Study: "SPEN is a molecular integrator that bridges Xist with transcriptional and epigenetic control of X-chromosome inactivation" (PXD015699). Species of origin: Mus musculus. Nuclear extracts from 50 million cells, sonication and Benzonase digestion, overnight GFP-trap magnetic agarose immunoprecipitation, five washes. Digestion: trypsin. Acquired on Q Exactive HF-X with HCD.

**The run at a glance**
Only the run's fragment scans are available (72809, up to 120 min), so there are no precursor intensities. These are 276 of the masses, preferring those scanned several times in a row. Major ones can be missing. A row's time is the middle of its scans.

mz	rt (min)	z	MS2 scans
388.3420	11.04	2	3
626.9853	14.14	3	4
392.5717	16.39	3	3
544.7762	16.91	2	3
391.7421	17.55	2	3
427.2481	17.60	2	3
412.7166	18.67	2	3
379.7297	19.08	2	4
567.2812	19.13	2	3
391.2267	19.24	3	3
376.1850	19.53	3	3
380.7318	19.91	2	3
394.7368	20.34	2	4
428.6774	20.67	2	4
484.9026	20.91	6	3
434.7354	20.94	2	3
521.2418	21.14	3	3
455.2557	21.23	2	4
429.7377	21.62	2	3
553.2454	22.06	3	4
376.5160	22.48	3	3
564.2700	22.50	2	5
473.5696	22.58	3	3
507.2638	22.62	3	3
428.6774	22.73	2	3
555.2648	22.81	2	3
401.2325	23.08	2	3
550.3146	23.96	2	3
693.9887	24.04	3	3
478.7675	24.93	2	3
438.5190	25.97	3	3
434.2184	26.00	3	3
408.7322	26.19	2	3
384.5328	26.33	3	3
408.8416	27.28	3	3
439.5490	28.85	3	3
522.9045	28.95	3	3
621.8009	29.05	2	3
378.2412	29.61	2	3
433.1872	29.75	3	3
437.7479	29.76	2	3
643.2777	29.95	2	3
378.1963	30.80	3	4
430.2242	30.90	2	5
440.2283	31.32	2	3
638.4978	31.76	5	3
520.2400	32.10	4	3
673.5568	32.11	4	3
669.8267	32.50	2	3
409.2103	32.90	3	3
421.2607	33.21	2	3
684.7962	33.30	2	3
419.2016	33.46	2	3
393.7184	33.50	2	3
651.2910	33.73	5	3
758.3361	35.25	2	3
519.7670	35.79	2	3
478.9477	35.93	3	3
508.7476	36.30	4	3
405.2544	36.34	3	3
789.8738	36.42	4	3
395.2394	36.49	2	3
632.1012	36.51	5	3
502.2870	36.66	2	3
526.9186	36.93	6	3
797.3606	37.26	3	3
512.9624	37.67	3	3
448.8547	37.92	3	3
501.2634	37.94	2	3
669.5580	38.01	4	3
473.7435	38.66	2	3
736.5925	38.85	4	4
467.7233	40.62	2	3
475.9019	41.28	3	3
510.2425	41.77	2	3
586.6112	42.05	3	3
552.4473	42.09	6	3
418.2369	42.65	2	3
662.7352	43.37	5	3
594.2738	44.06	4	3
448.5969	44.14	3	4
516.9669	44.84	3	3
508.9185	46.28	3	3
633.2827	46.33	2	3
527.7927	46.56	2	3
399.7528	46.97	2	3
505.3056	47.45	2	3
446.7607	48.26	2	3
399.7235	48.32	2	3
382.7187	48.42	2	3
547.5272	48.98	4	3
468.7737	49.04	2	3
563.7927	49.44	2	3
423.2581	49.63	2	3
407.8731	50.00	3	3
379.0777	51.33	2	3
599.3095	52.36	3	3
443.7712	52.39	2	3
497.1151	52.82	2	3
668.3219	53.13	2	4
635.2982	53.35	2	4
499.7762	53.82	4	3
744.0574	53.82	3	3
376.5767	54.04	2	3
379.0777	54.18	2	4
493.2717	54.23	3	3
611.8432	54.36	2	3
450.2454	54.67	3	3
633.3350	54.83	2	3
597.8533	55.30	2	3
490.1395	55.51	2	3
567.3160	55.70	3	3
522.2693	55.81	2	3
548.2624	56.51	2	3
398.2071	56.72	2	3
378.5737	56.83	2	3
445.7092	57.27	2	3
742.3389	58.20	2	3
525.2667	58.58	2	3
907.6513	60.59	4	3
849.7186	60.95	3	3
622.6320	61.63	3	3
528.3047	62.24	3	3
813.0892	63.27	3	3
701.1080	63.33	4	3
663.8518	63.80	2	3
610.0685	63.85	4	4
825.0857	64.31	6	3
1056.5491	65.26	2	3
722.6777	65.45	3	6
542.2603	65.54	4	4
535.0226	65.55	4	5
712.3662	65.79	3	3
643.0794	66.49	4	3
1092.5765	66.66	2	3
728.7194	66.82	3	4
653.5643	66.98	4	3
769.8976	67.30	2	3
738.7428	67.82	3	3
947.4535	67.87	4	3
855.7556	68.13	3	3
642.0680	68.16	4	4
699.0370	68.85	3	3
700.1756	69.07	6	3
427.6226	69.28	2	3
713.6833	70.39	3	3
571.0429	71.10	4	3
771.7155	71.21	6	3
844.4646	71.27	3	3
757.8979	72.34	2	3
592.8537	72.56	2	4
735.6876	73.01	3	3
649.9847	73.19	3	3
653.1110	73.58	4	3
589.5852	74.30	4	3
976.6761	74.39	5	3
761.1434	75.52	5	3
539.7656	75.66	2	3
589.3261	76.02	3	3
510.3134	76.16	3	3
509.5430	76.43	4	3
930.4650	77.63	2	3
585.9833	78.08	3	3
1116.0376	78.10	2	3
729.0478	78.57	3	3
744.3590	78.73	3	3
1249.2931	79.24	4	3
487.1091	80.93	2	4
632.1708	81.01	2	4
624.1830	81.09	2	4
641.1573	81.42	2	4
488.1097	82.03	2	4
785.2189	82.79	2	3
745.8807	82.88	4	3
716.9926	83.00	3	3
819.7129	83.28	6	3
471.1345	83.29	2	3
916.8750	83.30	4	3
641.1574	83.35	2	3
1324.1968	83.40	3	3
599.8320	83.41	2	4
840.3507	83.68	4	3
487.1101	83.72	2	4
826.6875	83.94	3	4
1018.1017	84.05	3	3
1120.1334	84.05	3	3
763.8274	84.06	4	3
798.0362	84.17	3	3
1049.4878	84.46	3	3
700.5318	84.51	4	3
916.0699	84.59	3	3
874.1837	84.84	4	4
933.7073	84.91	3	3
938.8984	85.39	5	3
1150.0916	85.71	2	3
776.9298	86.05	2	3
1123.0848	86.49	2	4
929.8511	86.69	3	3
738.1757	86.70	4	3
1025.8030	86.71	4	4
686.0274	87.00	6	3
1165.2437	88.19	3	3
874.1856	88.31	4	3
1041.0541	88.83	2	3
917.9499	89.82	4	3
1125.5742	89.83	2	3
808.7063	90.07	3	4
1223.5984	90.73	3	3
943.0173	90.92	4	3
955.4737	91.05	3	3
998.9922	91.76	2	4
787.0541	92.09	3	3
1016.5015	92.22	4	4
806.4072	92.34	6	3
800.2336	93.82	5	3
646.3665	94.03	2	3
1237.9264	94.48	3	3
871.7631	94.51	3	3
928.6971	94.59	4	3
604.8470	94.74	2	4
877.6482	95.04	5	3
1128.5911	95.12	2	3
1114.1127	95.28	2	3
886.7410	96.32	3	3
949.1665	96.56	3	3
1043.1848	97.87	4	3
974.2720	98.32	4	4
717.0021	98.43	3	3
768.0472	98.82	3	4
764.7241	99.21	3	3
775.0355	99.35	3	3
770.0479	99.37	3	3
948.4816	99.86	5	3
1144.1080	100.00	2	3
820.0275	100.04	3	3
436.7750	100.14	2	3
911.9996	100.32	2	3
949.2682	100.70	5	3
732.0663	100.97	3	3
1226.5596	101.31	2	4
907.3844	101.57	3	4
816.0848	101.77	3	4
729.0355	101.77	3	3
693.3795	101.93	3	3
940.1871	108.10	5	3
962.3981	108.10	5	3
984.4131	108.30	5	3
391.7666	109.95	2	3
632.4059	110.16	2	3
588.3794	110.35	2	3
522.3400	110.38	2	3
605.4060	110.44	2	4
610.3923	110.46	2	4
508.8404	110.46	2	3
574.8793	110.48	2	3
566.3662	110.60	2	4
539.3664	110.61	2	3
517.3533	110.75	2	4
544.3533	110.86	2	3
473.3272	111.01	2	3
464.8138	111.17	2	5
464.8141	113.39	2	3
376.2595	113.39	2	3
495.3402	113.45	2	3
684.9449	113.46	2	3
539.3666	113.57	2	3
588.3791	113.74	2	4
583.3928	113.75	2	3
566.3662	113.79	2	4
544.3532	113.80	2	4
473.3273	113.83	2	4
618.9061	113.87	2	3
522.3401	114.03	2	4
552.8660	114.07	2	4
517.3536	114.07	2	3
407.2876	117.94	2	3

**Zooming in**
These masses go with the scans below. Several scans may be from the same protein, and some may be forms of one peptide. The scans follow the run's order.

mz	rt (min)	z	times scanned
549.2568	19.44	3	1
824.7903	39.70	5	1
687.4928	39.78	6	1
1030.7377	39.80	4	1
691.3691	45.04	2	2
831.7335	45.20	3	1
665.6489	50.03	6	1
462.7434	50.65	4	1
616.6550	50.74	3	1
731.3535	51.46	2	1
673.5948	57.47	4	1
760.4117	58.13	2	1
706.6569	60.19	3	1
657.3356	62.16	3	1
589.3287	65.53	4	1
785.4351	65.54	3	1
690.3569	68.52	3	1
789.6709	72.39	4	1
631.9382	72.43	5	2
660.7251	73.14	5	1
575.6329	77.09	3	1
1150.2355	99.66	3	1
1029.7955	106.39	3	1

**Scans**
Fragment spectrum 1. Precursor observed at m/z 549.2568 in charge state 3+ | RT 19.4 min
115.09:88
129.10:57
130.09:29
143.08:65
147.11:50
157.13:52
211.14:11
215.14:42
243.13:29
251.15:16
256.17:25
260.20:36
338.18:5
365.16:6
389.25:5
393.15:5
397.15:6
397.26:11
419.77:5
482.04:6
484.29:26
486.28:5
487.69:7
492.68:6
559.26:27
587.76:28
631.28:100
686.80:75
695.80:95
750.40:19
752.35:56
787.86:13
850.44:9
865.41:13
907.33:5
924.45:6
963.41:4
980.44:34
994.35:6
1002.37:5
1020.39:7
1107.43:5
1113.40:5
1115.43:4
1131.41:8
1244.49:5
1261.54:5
Peptide: AAIESGHDDHESHIK
Certainty: confident
Also possible: none close
Protein: Zinc finger protein 532 (Znf532, Q6NXK2)
Assigned peaks: 631.28 y11^2+; 695.80 y12^2+; 115.09 a2; 686.80 y12-18^2+; 143.08 b2; 129.10 y1-18; 752.35 y13^2+; 147.11 y1; 215.14 IE-28 internal; 260.20 y2; 980.44 y8; 243.13 IE internal; 130.09 y1-17; 587.76 y10^2+; 559.26 y9^2+; 484.29 y4; 256.17 b3; 251.15 HI internal; 865.41 y7; 787.86 y14^2+; 397.26 y3; 397.15 SGHD internal; 338.18 SHI internal; 963.41 y8-17

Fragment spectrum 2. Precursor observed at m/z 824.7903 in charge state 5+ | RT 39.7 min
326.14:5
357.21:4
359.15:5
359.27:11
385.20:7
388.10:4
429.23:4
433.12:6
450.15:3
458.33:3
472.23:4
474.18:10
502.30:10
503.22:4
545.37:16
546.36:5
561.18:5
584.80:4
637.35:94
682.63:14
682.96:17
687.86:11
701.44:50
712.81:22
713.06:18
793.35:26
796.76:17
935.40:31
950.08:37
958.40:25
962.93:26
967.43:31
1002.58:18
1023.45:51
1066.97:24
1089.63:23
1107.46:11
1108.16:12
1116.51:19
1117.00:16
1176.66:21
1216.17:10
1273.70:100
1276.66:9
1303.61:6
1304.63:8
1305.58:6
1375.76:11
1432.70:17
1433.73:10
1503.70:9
Peptide: AAIESGHDDHESHIKQNAHVDDDSHTPSSSDVGVSVIVK
Certainty: probable
Also possible: none close
Protein: Zinc finger protein 532 (Znf532, Q6NXK2)
Assigned peaks: 1273.70 y13; 637.35 y13^2+; 701.44 y7; 1089.63 y11; 1176.66 y12; 1002.58 y10; 545.37 y5; 359.27 y3; 1107.46 b31^3+; 385.20 b4; 433.12 DDDS internal; 326.14 SHT internal; 357.21 a4; 472.23 b5; 458.33 y4

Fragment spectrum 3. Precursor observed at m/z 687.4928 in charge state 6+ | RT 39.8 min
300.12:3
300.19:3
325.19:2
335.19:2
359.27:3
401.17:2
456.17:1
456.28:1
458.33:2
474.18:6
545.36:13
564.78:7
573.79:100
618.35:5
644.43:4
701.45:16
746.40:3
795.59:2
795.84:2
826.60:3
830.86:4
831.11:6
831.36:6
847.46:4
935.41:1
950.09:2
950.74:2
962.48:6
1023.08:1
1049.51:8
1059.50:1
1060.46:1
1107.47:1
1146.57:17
Same neutral mass as scan 2, in a different charge state and at about the same time. Recurring here: scan 2's b31^3+, y3, y4, y5 and y7.
Peptide: AAIESGHDDHESHIKQNAHVDDDSHTPSSSDVGVSVIVK
Certainty: possible
Also possible: none close
Protein: Zinc finger protein 532 (Znf532, Q6NXK2), if the peptide is right
Assigned peaks: 701.45 y7; 545.36 y5; 644.43 y6; 359.27 y3; 458.33 y4; 1107.47 b31^3+
Probably co-isolated: DIPSDTQSPVSTK [z=2] - 335.19 y3; 618.35 y6; 746.40 y7; 962.48 y9; 1049.51 y10; 1146.57 y11

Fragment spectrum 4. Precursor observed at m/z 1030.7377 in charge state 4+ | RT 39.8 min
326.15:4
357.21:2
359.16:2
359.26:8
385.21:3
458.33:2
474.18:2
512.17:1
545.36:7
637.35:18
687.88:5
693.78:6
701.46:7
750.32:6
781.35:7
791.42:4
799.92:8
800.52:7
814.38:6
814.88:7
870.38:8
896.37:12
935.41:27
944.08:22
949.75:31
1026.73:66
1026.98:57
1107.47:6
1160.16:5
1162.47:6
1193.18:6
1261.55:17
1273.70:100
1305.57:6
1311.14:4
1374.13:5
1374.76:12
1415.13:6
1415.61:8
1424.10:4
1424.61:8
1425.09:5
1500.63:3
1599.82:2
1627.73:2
Same neutral mass as scan 2, at another charge and at about the same time. Recurring here: scan 2's b4, b31^3+, y3, y4, y5, y7, y13 and y13^2+.
Peptide: AAIESGHDDHESHIKQNAHVDDDSHTPSSSDVGVSVIVK
Certainty: probable
Also possible: none close
Protein: Zinc finger protein 532 (Znf532, Q6NXK2)
Assigned peaks: 1273.70 y13; 949.75 b26^3+; 637.35 y13^2+; 1261.55 b23^2+; 896.37 b9; 1374.76 y14; 1424.61 b26^2+ 13C; 870.38 b24^3+; 359.26 y3; 799.92 y16^2+; 1415.61 b26-17^2+; 800.52 y8; 814.88 b15^2+ 13C; 701.46 y7; 545.36 y5; 781.35 b8; 1415.13 b26-18^2+; 1162.47 b11; 1107.47 b31^3+; 750.32 b14^2+; 693.78 b13^2+; 814.38 b15^2+; 687.88 y14^2+; 326.15 SHT internal; 1311.14 y25^2+; 791.42 y16-17^2+; 1424.10 b26^2+; 385.21 b4; 1627.73 b15; 474.18 PSSSD internal; 359.16 PSSS internal; 357.21 a4; 458.33 y4

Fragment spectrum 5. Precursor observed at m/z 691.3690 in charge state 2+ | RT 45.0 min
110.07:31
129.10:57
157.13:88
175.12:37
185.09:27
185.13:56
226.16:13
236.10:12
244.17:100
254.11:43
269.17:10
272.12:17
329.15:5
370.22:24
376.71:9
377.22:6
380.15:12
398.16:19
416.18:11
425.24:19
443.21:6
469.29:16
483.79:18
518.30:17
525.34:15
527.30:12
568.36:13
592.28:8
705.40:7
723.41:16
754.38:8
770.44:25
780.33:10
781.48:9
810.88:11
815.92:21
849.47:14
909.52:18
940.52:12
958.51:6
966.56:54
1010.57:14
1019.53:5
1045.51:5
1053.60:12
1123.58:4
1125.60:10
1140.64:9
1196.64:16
Peptide: GSPSSPVGSTPAIPK
Certainty: probable
Also possible: none close
Protein: Zinc finger protein 532 (Znf532, Q6NXK2)
Assigned peaks: 244.17 y2; 129.10 y1-18; 966.56 y10; 254.11 SPS-18 internal; 770.44 y8; 398.16 b5-18; 483.79 y10^2+; 518.30 y11-18^2+; 272.12 SPS internal; 525.34 y5; 226.16 y2-18; 1053.60 y11; 527.30 y11^2+; 416.18 b5; 1140.64 y12; 329.15 b4

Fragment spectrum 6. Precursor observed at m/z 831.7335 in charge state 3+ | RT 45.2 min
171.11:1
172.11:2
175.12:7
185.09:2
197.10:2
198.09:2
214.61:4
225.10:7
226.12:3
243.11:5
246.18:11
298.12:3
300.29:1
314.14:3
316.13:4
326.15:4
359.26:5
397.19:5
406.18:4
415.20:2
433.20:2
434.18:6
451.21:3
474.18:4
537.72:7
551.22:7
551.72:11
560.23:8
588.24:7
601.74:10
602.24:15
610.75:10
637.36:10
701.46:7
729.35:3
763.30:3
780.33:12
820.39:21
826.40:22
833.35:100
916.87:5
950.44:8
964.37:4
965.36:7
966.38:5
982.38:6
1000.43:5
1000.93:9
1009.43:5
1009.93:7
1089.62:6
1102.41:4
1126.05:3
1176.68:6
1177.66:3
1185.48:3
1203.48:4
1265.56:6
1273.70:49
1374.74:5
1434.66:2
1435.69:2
Against scan 2, this peptide measures about 1626.74 Da lighter. Shared peaks include that scan's y3, y11, y13 and y13^2+.
Peptide: QNAHVDDDSHTPSSSDVGVSVIVK
Certainty: probable
Also possible: none close
Protein: Zinc finger protein 532 (Znf532, Q6NXK2)
Assigned peaks: 1273.70 y13; 602.24 b11-17^2+; 780.33 b7; 246.18 y2; 551.72 b10-17^2+; 601.74 b11-18^2+; 610.75 b11^2+; 637.36 y13^2+; 560.23 b10^2+; 701.46 y7; 551.22 b10-18^2+; 1009.93 b20-17^2+; 225.10 b2-18; 965.36 b9-17; 982.38 b9; 434.18 b4-17; 1089.62 y11; 1009.43 b20-18^2+; 359.26 y3; 1374.74 y14; 916.87 b18-17^2+; 243.11 b2; 1203.48 b11-17; 474.18 PSSSD internal; 964.37 b9-18; 1102.41 b10-17; 326.15 SHT internal; 314.14 b3; 763.30 b7-17; 451.21 b4; 1126.05 y22^2+; 185.09 PS internal; 433.20 b4-18

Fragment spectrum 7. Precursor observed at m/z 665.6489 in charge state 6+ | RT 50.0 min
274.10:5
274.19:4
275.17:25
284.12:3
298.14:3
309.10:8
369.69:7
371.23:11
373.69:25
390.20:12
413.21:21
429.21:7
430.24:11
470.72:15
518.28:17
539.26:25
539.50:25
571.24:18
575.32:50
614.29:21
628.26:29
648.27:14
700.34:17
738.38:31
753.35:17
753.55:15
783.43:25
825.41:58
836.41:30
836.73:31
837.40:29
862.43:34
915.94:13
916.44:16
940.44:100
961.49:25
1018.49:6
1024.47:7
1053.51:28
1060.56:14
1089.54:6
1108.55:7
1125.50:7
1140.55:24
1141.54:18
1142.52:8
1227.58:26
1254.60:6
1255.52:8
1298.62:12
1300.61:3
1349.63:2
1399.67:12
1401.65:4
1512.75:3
Peptide: NIDSSEGVEKDGHNPTGNGLHNGFLTASSLDSYGKDGAK
Certainty: probable
Also possible: none close
Protein: Zinc finger protein 532 (Znf532, Q6NXK2)
Assigned peaks: 940.44 y9; 825.41 y8; 575.32 y6; 738.38 y7; 836.41 y25^3+; 628.26 b6-18; 1053.51 y10; 1227.58 y12; 275.17 y3; 1140.55 y11; 614.29 y12^2+; 413.21 y8^2+; 700.34 y14^2+; 916.44 y18^2+ 13C; 470.72 y9^2+; 915.94 y18^2+; 1298.62 y13; 1399.67 y14; 390.20 y4; 369.69 y7^2+; 274.10 SEG internal; 1512.75 y15

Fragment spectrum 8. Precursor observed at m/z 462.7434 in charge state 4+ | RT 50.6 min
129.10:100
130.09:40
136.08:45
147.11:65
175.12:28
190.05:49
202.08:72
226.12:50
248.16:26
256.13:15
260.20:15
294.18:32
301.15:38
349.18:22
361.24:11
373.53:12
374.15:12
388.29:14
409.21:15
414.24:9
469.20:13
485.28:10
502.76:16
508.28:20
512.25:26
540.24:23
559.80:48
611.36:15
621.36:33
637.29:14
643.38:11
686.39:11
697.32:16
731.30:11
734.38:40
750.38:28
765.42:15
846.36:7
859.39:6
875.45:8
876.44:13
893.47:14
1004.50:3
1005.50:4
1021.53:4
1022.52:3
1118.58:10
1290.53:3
Peptide: SNVLTGSAPQQDFDKLK
Certainty: confident
Also possible: none close
Protein: Zinc finger protein 532 (Znf532, Q6NXK2)
Assigned peaks: 129.10 y1-18; 202.08 b2; 147.11 y1; 559.80 y9^2+; 130.09 y1-17; 301.15 b3; 502.76 y8-17^2+; 256.13 SAP internal; 260.20 y2; 765.42 y6; 388.29 y3; 893.47 y7; 469.20 PQQD internal; 876.44 y7-17; 373.53 y9^3+; 731.30 PQQDFD internal; 1118.58 y9; 414.24 b4; 875.45 y7-18; 1021.53 y8; 1005.50 y8-17 13C; 1004.50 y8-17

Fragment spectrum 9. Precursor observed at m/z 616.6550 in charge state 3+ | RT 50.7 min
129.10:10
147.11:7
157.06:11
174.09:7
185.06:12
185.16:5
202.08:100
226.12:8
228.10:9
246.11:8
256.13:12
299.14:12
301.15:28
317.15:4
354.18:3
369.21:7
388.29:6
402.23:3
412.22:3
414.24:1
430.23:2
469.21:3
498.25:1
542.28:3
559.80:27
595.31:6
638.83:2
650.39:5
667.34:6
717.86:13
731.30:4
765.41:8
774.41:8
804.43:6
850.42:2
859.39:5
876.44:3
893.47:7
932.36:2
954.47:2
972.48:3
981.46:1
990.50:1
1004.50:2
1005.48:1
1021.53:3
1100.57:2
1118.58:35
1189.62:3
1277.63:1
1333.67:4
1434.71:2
The same neutral mass as scan 8, in a different charge state and at about the same time. Shared peaks include that scan's b4, y1, y3, y6, y7, y8, y9 and y9^2+.
Peptide: SNVLTGSAPQQDFDKLK
Certainty: confident
Also possible: none close
Protein: Zinc finger protein 532 (Znf532, Q6NXK2)
Assigned peaks: 202.08 b2; 1118.58 y9; 301.15 b3; 559.80 y9^2+; 717.86 y13^2+; 185.06 b2-17; 256.13 SAP internal; 129.10 y1-18; 228.10 TGS-18 internal; 765.41 y6; 774.41 y14^2+; 246.11 TGS internal; 226.12 PQ internal; 147.11 y1; 893.47 y7; 174.09 a2; 388.29 y3; 667.34 y12^2+; 595.31 y10^2+; 650.39 y5; 731.30 PQQDFD internal; 317.15 TGSA internal; 1333.67 y12; 469.21 PQQD internal; 876.44 y7-17; 1021.53 y8; 354.18 PQQ internal; 1189.62 y10; 1004.50 y8-17; 1100.57 y9-18; 638.83 y11^2+; 414.24 b4; 498.25 b5-17

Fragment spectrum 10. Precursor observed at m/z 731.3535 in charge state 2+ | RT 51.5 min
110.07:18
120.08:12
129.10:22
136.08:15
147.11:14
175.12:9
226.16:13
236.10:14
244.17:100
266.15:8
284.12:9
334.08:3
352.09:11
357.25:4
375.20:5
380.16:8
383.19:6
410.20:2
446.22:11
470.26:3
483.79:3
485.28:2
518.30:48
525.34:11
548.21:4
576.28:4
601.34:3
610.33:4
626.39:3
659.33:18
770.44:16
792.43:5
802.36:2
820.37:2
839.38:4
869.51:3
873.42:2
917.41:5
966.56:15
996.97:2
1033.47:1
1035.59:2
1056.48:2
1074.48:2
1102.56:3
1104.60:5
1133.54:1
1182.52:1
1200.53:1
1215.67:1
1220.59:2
Relative to scan 5, the neutral mass is about 79.97 Da heavier. The peaks in common include scan 5's y2, y5, y8, y10 and y10^2+. Shifted by that mass: that scan's y12 to 1220.59.
Peptide: GSPSS[Phospho]PVGSTPAIPK
Certainty: probable
Also possible: GSPS[Phospho]SPVGSTPAIPK, unlikely
Protein: Zinc finger protein 532 (Znf532, Q6NXK2)
Assigned peaks under the best match: 244.17 y2; 518.30 y11-98^2+; 129.10 y1-18; 659.33 y13^2+; 770.44 y8; 966.56 y10; 147.11 y1; 226.16 y2-18; 352.09 PSS[Phospho] internal; 525.34 y5; 839.38 b10-98; 357.25 y3; 610.33 y13-98^2+; 548.21 PSS[Phospho]PV internal; 334.08 PSS[Phospho]-18 internal; 626.39 y6; 869.51 y9; 483.79 y10^2+; 1035.59 y11-98; 1220.59 y12; 1200.53 b13-18

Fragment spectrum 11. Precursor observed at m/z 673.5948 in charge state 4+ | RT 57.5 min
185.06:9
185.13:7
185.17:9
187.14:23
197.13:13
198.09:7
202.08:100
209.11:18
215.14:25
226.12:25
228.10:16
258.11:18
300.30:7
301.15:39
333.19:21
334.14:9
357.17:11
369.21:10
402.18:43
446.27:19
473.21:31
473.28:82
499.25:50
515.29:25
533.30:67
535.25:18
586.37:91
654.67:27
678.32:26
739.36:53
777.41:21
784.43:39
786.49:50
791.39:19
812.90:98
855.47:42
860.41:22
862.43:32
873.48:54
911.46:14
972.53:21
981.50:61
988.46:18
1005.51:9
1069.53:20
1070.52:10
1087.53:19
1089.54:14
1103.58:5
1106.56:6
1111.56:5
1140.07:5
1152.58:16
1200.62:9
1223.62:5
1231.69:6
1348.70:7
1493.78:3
Compared with scan 8, the neutral mass is about 843.41 Da heavier. The peaks in common include that scan's b2 and b3. Moved by the same mass, divided by the ion's charge: that scan's y9^2+ to 981.50 (y18^2+ here), y9^3+ to 654.67 (y18^3+ here).
Peptide: SNVLTGSAPQQDFDKLKALGGENSSK
Certainty: probable
Also possible: none close
Protein: Zinc finger protein 532 (Znf532, Q6NXK2)
Assigned peaks: 202.08 b2; 981.50 y18^2+; 301.15 b3; 862.43 y9; 654.67 y18^3+; 791.39 y8; 209.11 y4-18^2+; 357.17 LGGE internal; 185.06 b2-17

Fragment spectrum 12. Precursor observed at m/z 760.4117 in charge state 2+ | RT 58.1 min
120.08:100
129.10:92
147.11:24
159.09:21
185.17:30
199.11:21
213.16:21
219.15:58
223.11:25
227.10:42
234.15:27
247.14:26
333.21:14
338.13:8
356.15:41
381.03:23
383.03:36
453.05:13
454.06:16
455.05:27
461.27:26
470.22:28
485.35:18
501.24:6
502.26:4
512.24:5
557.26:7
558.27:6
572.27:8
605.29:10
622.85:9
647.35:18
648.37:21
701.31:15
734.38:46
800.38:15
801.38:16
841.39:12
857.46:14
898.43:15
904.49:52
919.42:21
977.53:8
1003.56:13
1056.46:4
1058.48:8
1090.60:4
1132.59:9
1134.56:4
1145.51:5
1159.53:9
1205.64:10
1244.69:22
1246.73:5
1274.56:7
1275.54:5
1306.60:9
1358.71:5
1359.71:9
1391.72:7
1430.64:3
Peptide: KWDLSELPKFEK
Certainty: confident
Also possible: none close
Protein: Probable ATP-dependent RNA helicase DDX17 (Ddx17, Q501J6)
Assigned peaks: 120.08 imm F; 129.10 y1-18; 147.11 y1; 159.09 imm W; 648.37 y5; 1205.64 y10; 977.53 y8; 1391.72 y11

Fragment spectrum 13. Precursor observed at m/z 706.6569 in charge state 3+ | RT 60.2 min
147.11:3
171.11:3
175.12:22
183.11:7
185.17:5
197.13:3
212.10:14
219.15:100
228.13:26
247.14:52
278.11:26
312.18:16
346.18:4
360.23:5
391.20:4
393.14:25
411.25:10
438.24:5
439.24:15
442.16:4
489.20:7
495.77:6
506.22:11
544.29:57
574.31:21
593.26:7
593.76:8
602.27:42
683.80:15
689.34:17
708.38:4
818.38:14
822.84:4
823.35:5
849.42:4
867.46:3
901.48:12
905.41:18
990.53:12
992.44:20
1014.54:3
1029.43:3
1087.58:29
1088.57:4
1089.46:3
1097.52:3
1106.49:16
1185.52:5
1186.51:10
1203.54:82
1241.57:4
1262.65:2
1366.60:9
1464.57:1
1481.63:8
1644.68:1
Peptide: FVINYDYPNSSEDYVHR
Certainty: confident
Also possible: none close
Protein: Probable ATP-dependent RNA helicase DDX17 (Ddx17, Q501J6)
Assigned peaks: 219.15 a2; 1203.54 y10; 247.14 b2; 602.27 y10^2+; 278.11 NY internal; 228.13 IN internal; 393.14 NYD internal; 175.12 y1; 574.31 y4; 992.44 y8; 905.41 y7; 689.34 y5; 312.18 y2; 1106.49 y9; 683.80 y11^2+; 818.38 y6; 212.10 PN internal; 506.22 INYD internal; 411.25 y3; 1186.51 y10-17; 1366.60 y11; 593.76 y10-17^2+; 1481.63 y12; 593.26 y10-18^2+; 1185.52 y10-18; 360.23 b3; 823.35 y13^2+ 13C; 391.20 INY internal; 822.84 y13^2+; 442.16 YDY internal; 1089.46 y9-17; 1644.68 y13

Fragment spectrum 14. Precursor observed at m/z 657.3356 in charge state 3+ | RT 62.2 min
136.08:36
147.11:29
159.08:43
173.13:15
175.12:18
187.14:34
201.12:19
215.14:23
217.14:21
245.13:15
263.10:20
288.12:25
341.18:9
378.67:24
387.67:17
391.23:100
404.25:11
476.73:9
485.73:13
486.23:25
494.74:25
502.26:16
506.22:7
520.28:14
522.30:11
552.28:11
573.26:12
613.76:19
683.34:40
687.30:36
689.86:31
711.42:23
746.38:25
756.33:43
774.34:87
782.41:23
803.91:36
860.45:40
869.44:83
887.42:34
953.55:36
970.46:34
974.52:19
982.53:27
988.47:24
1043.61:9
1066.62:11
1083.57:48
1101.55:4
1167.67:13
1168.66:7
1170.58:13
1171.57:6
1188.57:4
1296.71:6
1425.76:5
Peptide: REAESNSITLSVYEPFK
Certainty: confident
Also possible: none close
Protein: Zinc finger protein 532 (Znf532, Q6NXK2)
Assigned peaks: 391.23 y3; 774.34 b7; 869.44 y7; 1083.57 y9; 756.33 b7-18; 683.34 y5; 136.08 imm Y; 687.30 b6; 187.14 IT-28 internal; 887.42 b8; 970.46 b9-18; 147.11 y1; 982.53 y8; 494.74 b9^2+; 486.23 b4; 288.12 AES internal; 378.67 b7-18^2+; 988.47 b9; 215.14 IT internal; 782.41 y6; 217.14 PF-28 internal; 201.12 SI internal; 387.67 b7^2+; 502.26 y4-18; 245.13 PF internal; 173.13 SI-28 internal; 520.28 y4; 485.73 b9-18^2+; 1170.58 b11-18; 573.26 b5; 1171.57 b11-17; 1101.55 b10

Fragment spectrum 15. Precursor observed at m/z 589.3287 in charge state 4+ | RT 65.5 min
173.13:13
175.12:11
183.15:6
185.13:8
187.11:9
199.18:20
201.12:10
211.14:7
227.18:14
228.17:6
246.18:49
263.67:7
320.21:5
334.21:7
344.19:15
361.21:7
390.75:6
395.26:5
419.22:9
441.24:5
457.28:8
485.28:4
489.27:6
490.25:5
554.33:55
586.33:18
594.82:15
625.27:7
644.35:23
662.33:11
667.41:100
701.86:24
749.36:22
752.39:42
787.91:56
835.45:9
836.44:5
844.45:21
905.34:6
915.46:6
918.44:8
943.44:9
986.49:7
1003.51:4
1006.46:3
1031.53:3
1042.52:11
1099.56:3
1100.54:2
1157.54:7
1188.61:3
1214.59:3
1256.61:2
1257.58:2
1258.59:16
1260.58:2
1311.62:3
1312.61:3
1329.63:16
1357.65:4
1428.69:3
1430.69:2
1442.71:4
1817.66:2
Peptide: SGKAPILIATDVASRGLDVEDVK
Certainty: confident
Also possible: none close
Protein: Probable ATP-dependent RNA helicase DDX17 (Ddx17, Q501J6)
Assigned peaks: 667.41 b7; 787.91 y15^2+; 554.33 b6; 246.18 y2; 752.39 y14^2+; 701.86 y13^2+; 644.35 y12^2+; 844.45 y16^2+; 199.18 IL-28 internal; 344.19 b4; 594.82 y11^2+; 227.18 IL internal; 835.45 y16-18^2+; 185.13 IA internal; 361.21 y3; 334.21 b7^2+; 211.14 PI internal; 390.75 b8^2+; 228.17 y2-18; 183.15 PI-28 internal; 395.26 APIL internal; 441.24 b5; 490.25 y4

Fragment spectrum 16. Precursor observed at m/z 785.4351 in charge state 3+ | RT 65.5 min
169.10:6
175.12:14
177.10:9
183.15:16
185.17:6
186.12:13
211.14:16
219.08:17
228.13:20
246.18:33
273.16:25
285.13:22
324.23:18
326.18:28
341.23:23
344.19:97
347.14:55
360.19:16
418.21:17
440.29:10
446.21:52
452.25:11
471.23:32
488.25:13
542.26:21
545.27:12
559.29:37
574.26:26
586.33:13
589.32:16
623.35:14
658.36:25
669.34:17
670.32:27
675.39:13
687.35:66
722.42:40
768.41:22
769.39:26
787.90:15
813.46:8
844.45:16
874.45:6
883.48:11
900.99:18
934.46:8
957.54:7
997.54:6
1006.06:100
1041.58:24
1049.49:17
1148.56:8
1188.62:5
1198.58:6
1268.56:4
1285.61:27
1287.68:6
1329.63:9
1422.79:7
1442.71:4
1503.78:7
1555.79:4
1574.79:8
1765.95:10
Same neutral mass as scan 15, at another charge and at about the same time. Shared peaks include that scan's b4, y2, y15^2+ and y16^2+.
Peptide: SGKAPILIATDVASRGLDVEDVK
Certainty: confident
Also possible: none close
Protein: Probable ATP-dependent RNA helicase DDX17 (Ddx17, Q501J6)
Assigned peaks: 1006.06 y19^2+; 344.19 b4; 559.29 y10^2+; 246.18 y2; 326.18 b4-18; 273.16 b3; 1041.58 y20^2+; 324.23 PIL internal; 900.99 y17^2+; 844.45 y16^2+; 589.32 y5; 787.90 y15^2+; 883.48 b18^2+; 1765.95 b18; 1574.79 y15; 957.54 y18^2+; 1503.78 y14; 1287.68 y12; 874.45 y8; 997.54 b20^2+; 1188.62 y11

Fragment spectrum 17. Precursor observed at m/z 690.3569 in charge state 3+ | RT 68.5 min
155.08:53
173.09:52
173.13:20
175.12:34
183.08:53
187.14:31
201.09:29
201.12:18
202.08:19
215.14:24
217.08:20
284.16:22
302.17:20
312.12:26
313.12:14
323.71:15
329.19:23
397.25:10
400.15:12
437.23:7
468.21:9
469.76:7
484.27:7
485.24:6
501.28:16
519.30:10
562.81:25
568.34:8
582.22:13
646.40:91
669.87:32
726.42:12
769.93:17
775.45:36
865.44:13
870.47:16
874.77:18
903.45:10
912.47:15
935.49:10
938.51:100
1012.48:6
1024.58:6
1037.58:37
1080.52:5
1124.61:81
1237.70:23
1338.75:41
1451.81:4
Peptide: EAESNSITLSVYEPFKVR
Certainty: confident
Also possible: none close
Protein: Zinc finger protein 532 (Znf532, Q6NXK2)
Assigned peaks: 938.51 y7; 646.40 y5; 1124.61 y9; 183.08 b2-18; 173.09 a2; 1338.75 y11; 1037.58 y8; 775.45 y6; 175.12 y1; 669.87 y11^2+; 187.14 IT-28 internal; 201.09 b2; 312.12 b3-18; 562.81 y9^2+; 215.14 IT internal; 1237.70 y10; 284.16 SIT-18 internal; 217.08 ES internal; 302.17 SIT internal; 173.13 SI-28 internal; 202.08 SN internal; 201.12 SI internal; 769.93 y13^2+; 870.47 y15^2+; 323.71 y5^2+; 726.42 y12^2+; 519.30 y8^2+; 469.76 y7^2+

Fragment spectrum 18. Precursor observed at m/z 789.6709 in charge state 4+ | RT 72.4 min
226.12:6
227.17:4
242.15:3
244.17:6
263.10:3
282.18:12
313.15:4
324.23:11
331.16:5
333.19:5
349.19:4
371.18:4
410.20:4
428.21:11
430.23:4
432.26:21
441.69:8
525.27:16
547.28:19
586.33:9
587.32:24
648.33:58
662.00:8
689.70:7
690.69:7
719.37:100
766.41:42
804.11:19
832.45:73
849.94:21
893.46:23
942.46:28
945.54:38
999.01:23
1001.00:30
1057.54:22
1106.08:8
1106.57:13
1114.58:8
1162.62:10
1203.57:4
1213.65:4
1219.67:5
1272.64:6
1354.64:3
Peptide: SQPERDWVLNEFRSGKAPILIATDVASR
Certainty: probable
Also possible: none close
Protein: Probable ATP-dependent RNA helicase DDX17 (Ddx17, Q501J6)
Assigned peaks: 719.37 y7; 832.45 y8; 648.33 y6; 945.54 y9; 1001.00 b17^2+; 432.26 y4; 547.28 y5; 1106.57 b19^2+ 13C; 282.18 API internal; 324.23 PIL internal; 1162.62 b20^2+; 1106.08 b19^2+; 441.69 b7-17^2+; 226.12 QP internal; 333.19 y3; 227.17 IL internal; 313.15 b3; 1354.64 b11

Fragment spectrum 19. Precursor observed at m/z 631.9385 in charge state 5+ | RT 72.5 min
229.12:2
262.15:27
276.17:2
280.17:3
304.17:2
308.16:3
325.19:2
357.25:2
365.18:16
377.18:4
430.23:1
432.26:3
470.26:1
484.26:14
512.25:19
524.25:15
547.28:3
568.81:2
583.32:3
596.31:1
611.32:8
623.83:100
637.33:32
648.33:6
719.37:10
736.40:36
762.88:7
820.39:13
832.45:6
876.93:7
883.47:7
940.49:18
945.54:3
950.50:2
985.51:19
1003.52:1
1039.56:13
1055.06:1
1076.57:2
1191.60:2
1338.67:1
The same neutral mass as scan 18, in a different charge state and at about the same time. Recurring here: that scan's y4, y5, y6, y7, y8 and y9.
Peptide: SQPERDWVLNEFRSGKAPILIATDVASR
Certainty: probable
Also possible: none close
Protein: Probable ATP-dependent RNA helicase DDX17 (Ddx17, Q501J6)
Assigned peaks: 262.15 y2; 719.37 y7; 832.45 y8; 648.33 y6; 432.26 y4; 945.54 y9; 547.28 y5

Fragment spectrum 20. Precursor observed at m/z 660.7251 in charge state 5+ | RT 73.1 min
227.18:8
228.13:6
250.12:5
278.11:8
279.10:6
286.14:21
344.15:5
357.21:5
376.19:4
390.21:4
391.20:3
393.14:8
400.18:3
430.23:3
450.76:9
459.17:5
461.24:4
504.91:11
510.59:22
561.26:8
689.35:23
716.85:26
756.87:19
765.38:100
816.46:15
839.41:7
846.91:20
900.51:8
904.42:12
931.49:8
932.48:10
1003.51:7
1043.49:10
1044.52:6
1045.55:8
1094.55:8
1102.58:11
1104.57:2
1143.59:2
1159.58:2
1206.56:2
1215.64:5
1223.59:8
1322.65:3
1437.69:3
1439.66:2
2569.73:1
Peptide: GLDVEDVKFVINYDYPNSSEDYVHRIGR
Certainty: probable
Also possible: none close
Protein: Probable ATP-dependent RNA helicase DDX17 (Ddx17, Q501J6)
Assigned peaks: 765.38 y13^2+; 716.85 y12^2+; 510.59 y13^3+; 286.14 b3; 846.91 y14^2+; 756.87 y13-17^2+; 904.42 y15^2+; 1102.58 b10; 450.76 y7^2+; 900.51 y7; 393.14 NYD internal; 278.11 NY internal; 839.41 b8-17; 1003.51 b9; 279.10 YD internal; 228.13 IN internal; 459.17 DVED internal; 250.12 NY-28 internal; 344.15 DVE internal; 391.20 INY internal

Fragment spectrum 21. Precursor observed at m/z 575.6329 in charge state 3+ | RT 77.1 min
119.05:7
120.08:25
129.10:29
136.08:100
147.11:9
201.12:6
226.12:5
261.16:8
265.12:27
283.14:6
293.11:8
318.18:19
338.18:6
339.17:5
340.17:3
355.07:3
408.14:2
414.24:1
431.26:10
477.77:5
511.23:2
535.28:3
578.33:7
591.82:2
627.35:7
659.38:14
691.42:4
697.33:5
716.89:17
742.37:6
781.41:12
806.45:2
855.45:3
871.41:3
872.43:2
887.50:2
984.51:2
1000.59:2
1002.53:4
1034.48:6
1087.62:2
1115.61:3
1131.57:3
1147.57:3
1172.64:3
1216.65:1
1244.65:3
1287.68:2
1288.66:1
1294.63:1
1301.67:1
Peptide: YEDLRLEDLFIGNK
Certainty: confident
Also possible: none close
Protein: Nucleoside diphosphate kinase homolog 7 (Nme7, Q9QXL8)
Assigned peaks: 136.08 imm Y; 129.10 y1-18; 265.12 a2; 120.08 imm F; 318.18 y3; 716.89 y12^2+; 659.38 y11^2+; 781.41 y13^2+; 431.26 y4; 147.11 y1; 261.16 y2; 293.11 b2; 578.33 y5; 1034.48 b8; 691.42 y6; 1147.57 b9; 806.45 y7; 408.14 b3; 1294.63 b10; 414.24 y4-17

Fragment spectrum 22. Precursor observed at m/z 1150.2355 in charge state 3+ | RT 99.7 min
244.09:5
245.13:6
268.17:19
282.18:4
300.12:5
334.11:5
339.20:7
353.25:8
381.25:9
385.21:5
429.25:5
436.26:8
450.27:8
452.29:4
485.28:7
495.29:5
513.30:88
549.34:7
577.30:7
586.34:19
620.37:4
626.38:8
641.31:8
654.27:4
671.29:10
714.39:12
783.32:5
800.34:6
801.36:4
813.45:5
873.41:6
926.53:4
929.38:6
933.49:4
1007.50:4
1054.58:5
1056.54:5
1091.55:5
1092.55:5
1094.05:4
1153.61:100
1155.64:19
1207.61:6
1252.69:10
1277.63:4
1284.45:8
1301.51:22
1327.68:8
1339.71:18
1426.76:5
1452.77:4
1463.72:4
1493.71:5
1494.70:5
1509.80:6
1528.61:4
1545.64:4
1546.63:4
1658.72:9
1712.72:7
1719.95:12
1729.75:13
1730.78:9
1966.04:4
Peptide: NEAENLEENEEPFIAPLGLSVPSDVELPPTAK
Certainty: confident
Also possible: none close
Protein: Splicing factor, suppressor of white-apricot homolog (Sfswap, Q3USH5)
Assigned peaks: 1153.61 y11; 513.30 y5; 1301.51 b11; 268.17 PLG internal; 1339.71 y13; 1729.75 b15; 1719.95 y17; 1252.69 y12; 671.29 b6; 1658.72 b14; 381.25 PLGL internal; 641.31 PSDVEL internal; 626.38 y6; 1712.72 b15-17; 577.30 y11^2+; 339.20 APLG internal; 245.13 PF internal; 800.34 b7; 1509.80 y15; 929.38 b8; 1056.54 y10; 783.32 b7-17; 495.29 y5-18; 244.09 b2; 429.25 PFIA internal; 300.12 PSD internal; 1452.77 y14; 654.27 b6-17; 282.18 IAP internal; 1546.63 b13 13C; 1528.61 b13-17; 1545.64 b13

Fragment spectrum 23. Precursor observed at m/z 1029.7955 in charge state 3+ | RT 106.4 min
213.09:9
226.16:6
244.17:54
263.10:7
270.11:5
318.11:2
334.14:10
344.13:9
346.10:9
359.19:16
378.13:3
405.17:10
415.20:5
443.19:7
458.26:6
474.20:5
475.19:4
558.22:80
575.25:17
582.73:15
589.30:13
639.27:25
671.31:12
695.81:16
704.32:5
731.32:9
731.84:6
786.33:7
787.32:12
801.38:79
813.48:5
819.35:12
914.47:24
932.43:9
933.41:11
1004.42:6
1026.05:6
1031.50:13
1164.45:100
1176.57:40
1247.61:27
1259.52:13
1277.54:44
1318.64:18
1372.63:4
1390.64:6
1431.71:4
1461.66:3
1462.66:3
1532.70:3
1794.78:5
Peptide: [Acetyl]-MTMGDM[Oxidation]KTPDFDDLLAAFDIPDMVDPK
Certainty: unlikely
Also possible: [Acetyl]-M[Oxidation]TMGDMKTPDFDDLLAAFDIPDMVDPK, unlikely; [Acetyl]-MTM[Oxidation]GDMKTPDFDDLLAAFDIPDMVDPK, unlikely
Protein: Zinc finger protein 532 (Znf532, Q6NXK2)
Assigned peaks under the best match: 558.22 PDMVD internal; 801.38 y7; 244.17 y2; 1176.57 y10; 1247.61 y11; 914.47 y8; 1318.64 y12; 359.19 y3; 589.30 y5; 334.14 AFD internal; 344.13 PDM internal; 443.19 PDMV internal; 226.16 y2-18; 458.26 y4; 1431.71 y13; 378.13 DFD internal

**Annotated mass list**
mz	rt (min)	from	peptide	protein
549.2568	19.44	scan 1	AAIESGHDDHESHIK	Znf532
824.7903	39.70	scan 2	AAIESGHDDHESHIKQNAHVDDDSHTPSSSDVGVSVIVK	Znf532
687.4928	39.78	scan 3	AAIESGHDDHESHIKQNAHVDDDSHTPSSSDVGVSVIVK (uncertain)	Znf532, if the peptide is right
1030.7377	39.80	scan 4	AAIESGHDDHESHIKQNAHVDDDSHTPSSSDVGVSVIVK	Znf532
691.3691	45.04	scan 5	GSPSSPVGSTPAIPK	Znf532
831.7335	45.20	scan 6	QNAHVDDDSHTPSSSDVGVSVIVK	Znf532
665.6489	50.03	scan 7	NIDSSEGVEKDGHNPTGNGLHNGFLTASSLDSYGKDGAK	Znf532
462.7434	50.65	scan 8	SNVLTGSAPQQDFDKLK	Znf532
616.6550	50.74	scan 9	SNVLTGSAPQQDFDKLK	Znf532
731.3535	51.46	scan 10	GSPSS[Phospho]PVGSTPAIPK (site uncertain)	Znf532
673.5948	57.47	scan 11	SNVLTGSAPQQDFDKLKALGGENSSK	Znf532
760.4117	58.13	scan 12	KWDLSELPKFEK	Ddx17
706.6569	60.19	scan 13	FVINYDYPNSSEDYVHR	Ddx17
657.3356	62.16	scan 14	REAESNSITLSVYEPFK	Znf532
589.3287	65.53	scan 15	SGKAPILIATDVASRGLDVEDVK	Ddx17
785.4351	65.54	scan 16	SGKAPILIATDVASRGLDVEDVK	Ddx17
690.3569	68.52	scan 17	EAESNSITLSVYEPFKVR	Znf532
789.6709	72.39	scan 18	SQPERDWVLNEFRSGKAPILIATDVASR	Ddx17
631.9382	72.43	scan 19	SQPERDWVLNEFRSGKAPILIATDVASR	Ddx17
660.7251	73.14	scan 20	GLDVEDVKFVINYDYPNSSEDYVHRIGR	Ddx17
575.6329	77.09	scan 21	YEDLRLEDLFIGNK	Nme7
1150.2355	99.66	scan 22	NEAENLEENEEPFIAPLGLSVPSDVELPPTAK	Sfswap
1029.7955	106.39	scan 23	[Acetyl]-MTMGDM[Oxidation]KTPDFDDLLAAFDIPDMVDPK (site uncertain)	Znf532

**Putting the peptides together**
- Scans 1, 2, 4, 5, 6, 7, 8, 9, 10, 11, 14, 17 and 23: 10 peptides of Zinc finger protein 532 (Znf532, Q6NXK2). These scans cover residues 1-66, 70-108, 161-186, 202-220 and 345-359 of its 1036 residues. Scan 3 may belong here too.
- Scans 12, 13, 15, 16, 18, 19 and 20: 5 peptides of Probable ATP-dependent RNA helicase DDX17 (Ddx17, Q501J6). These scans cover residues 42-53 and 374-429 of its 650 residues.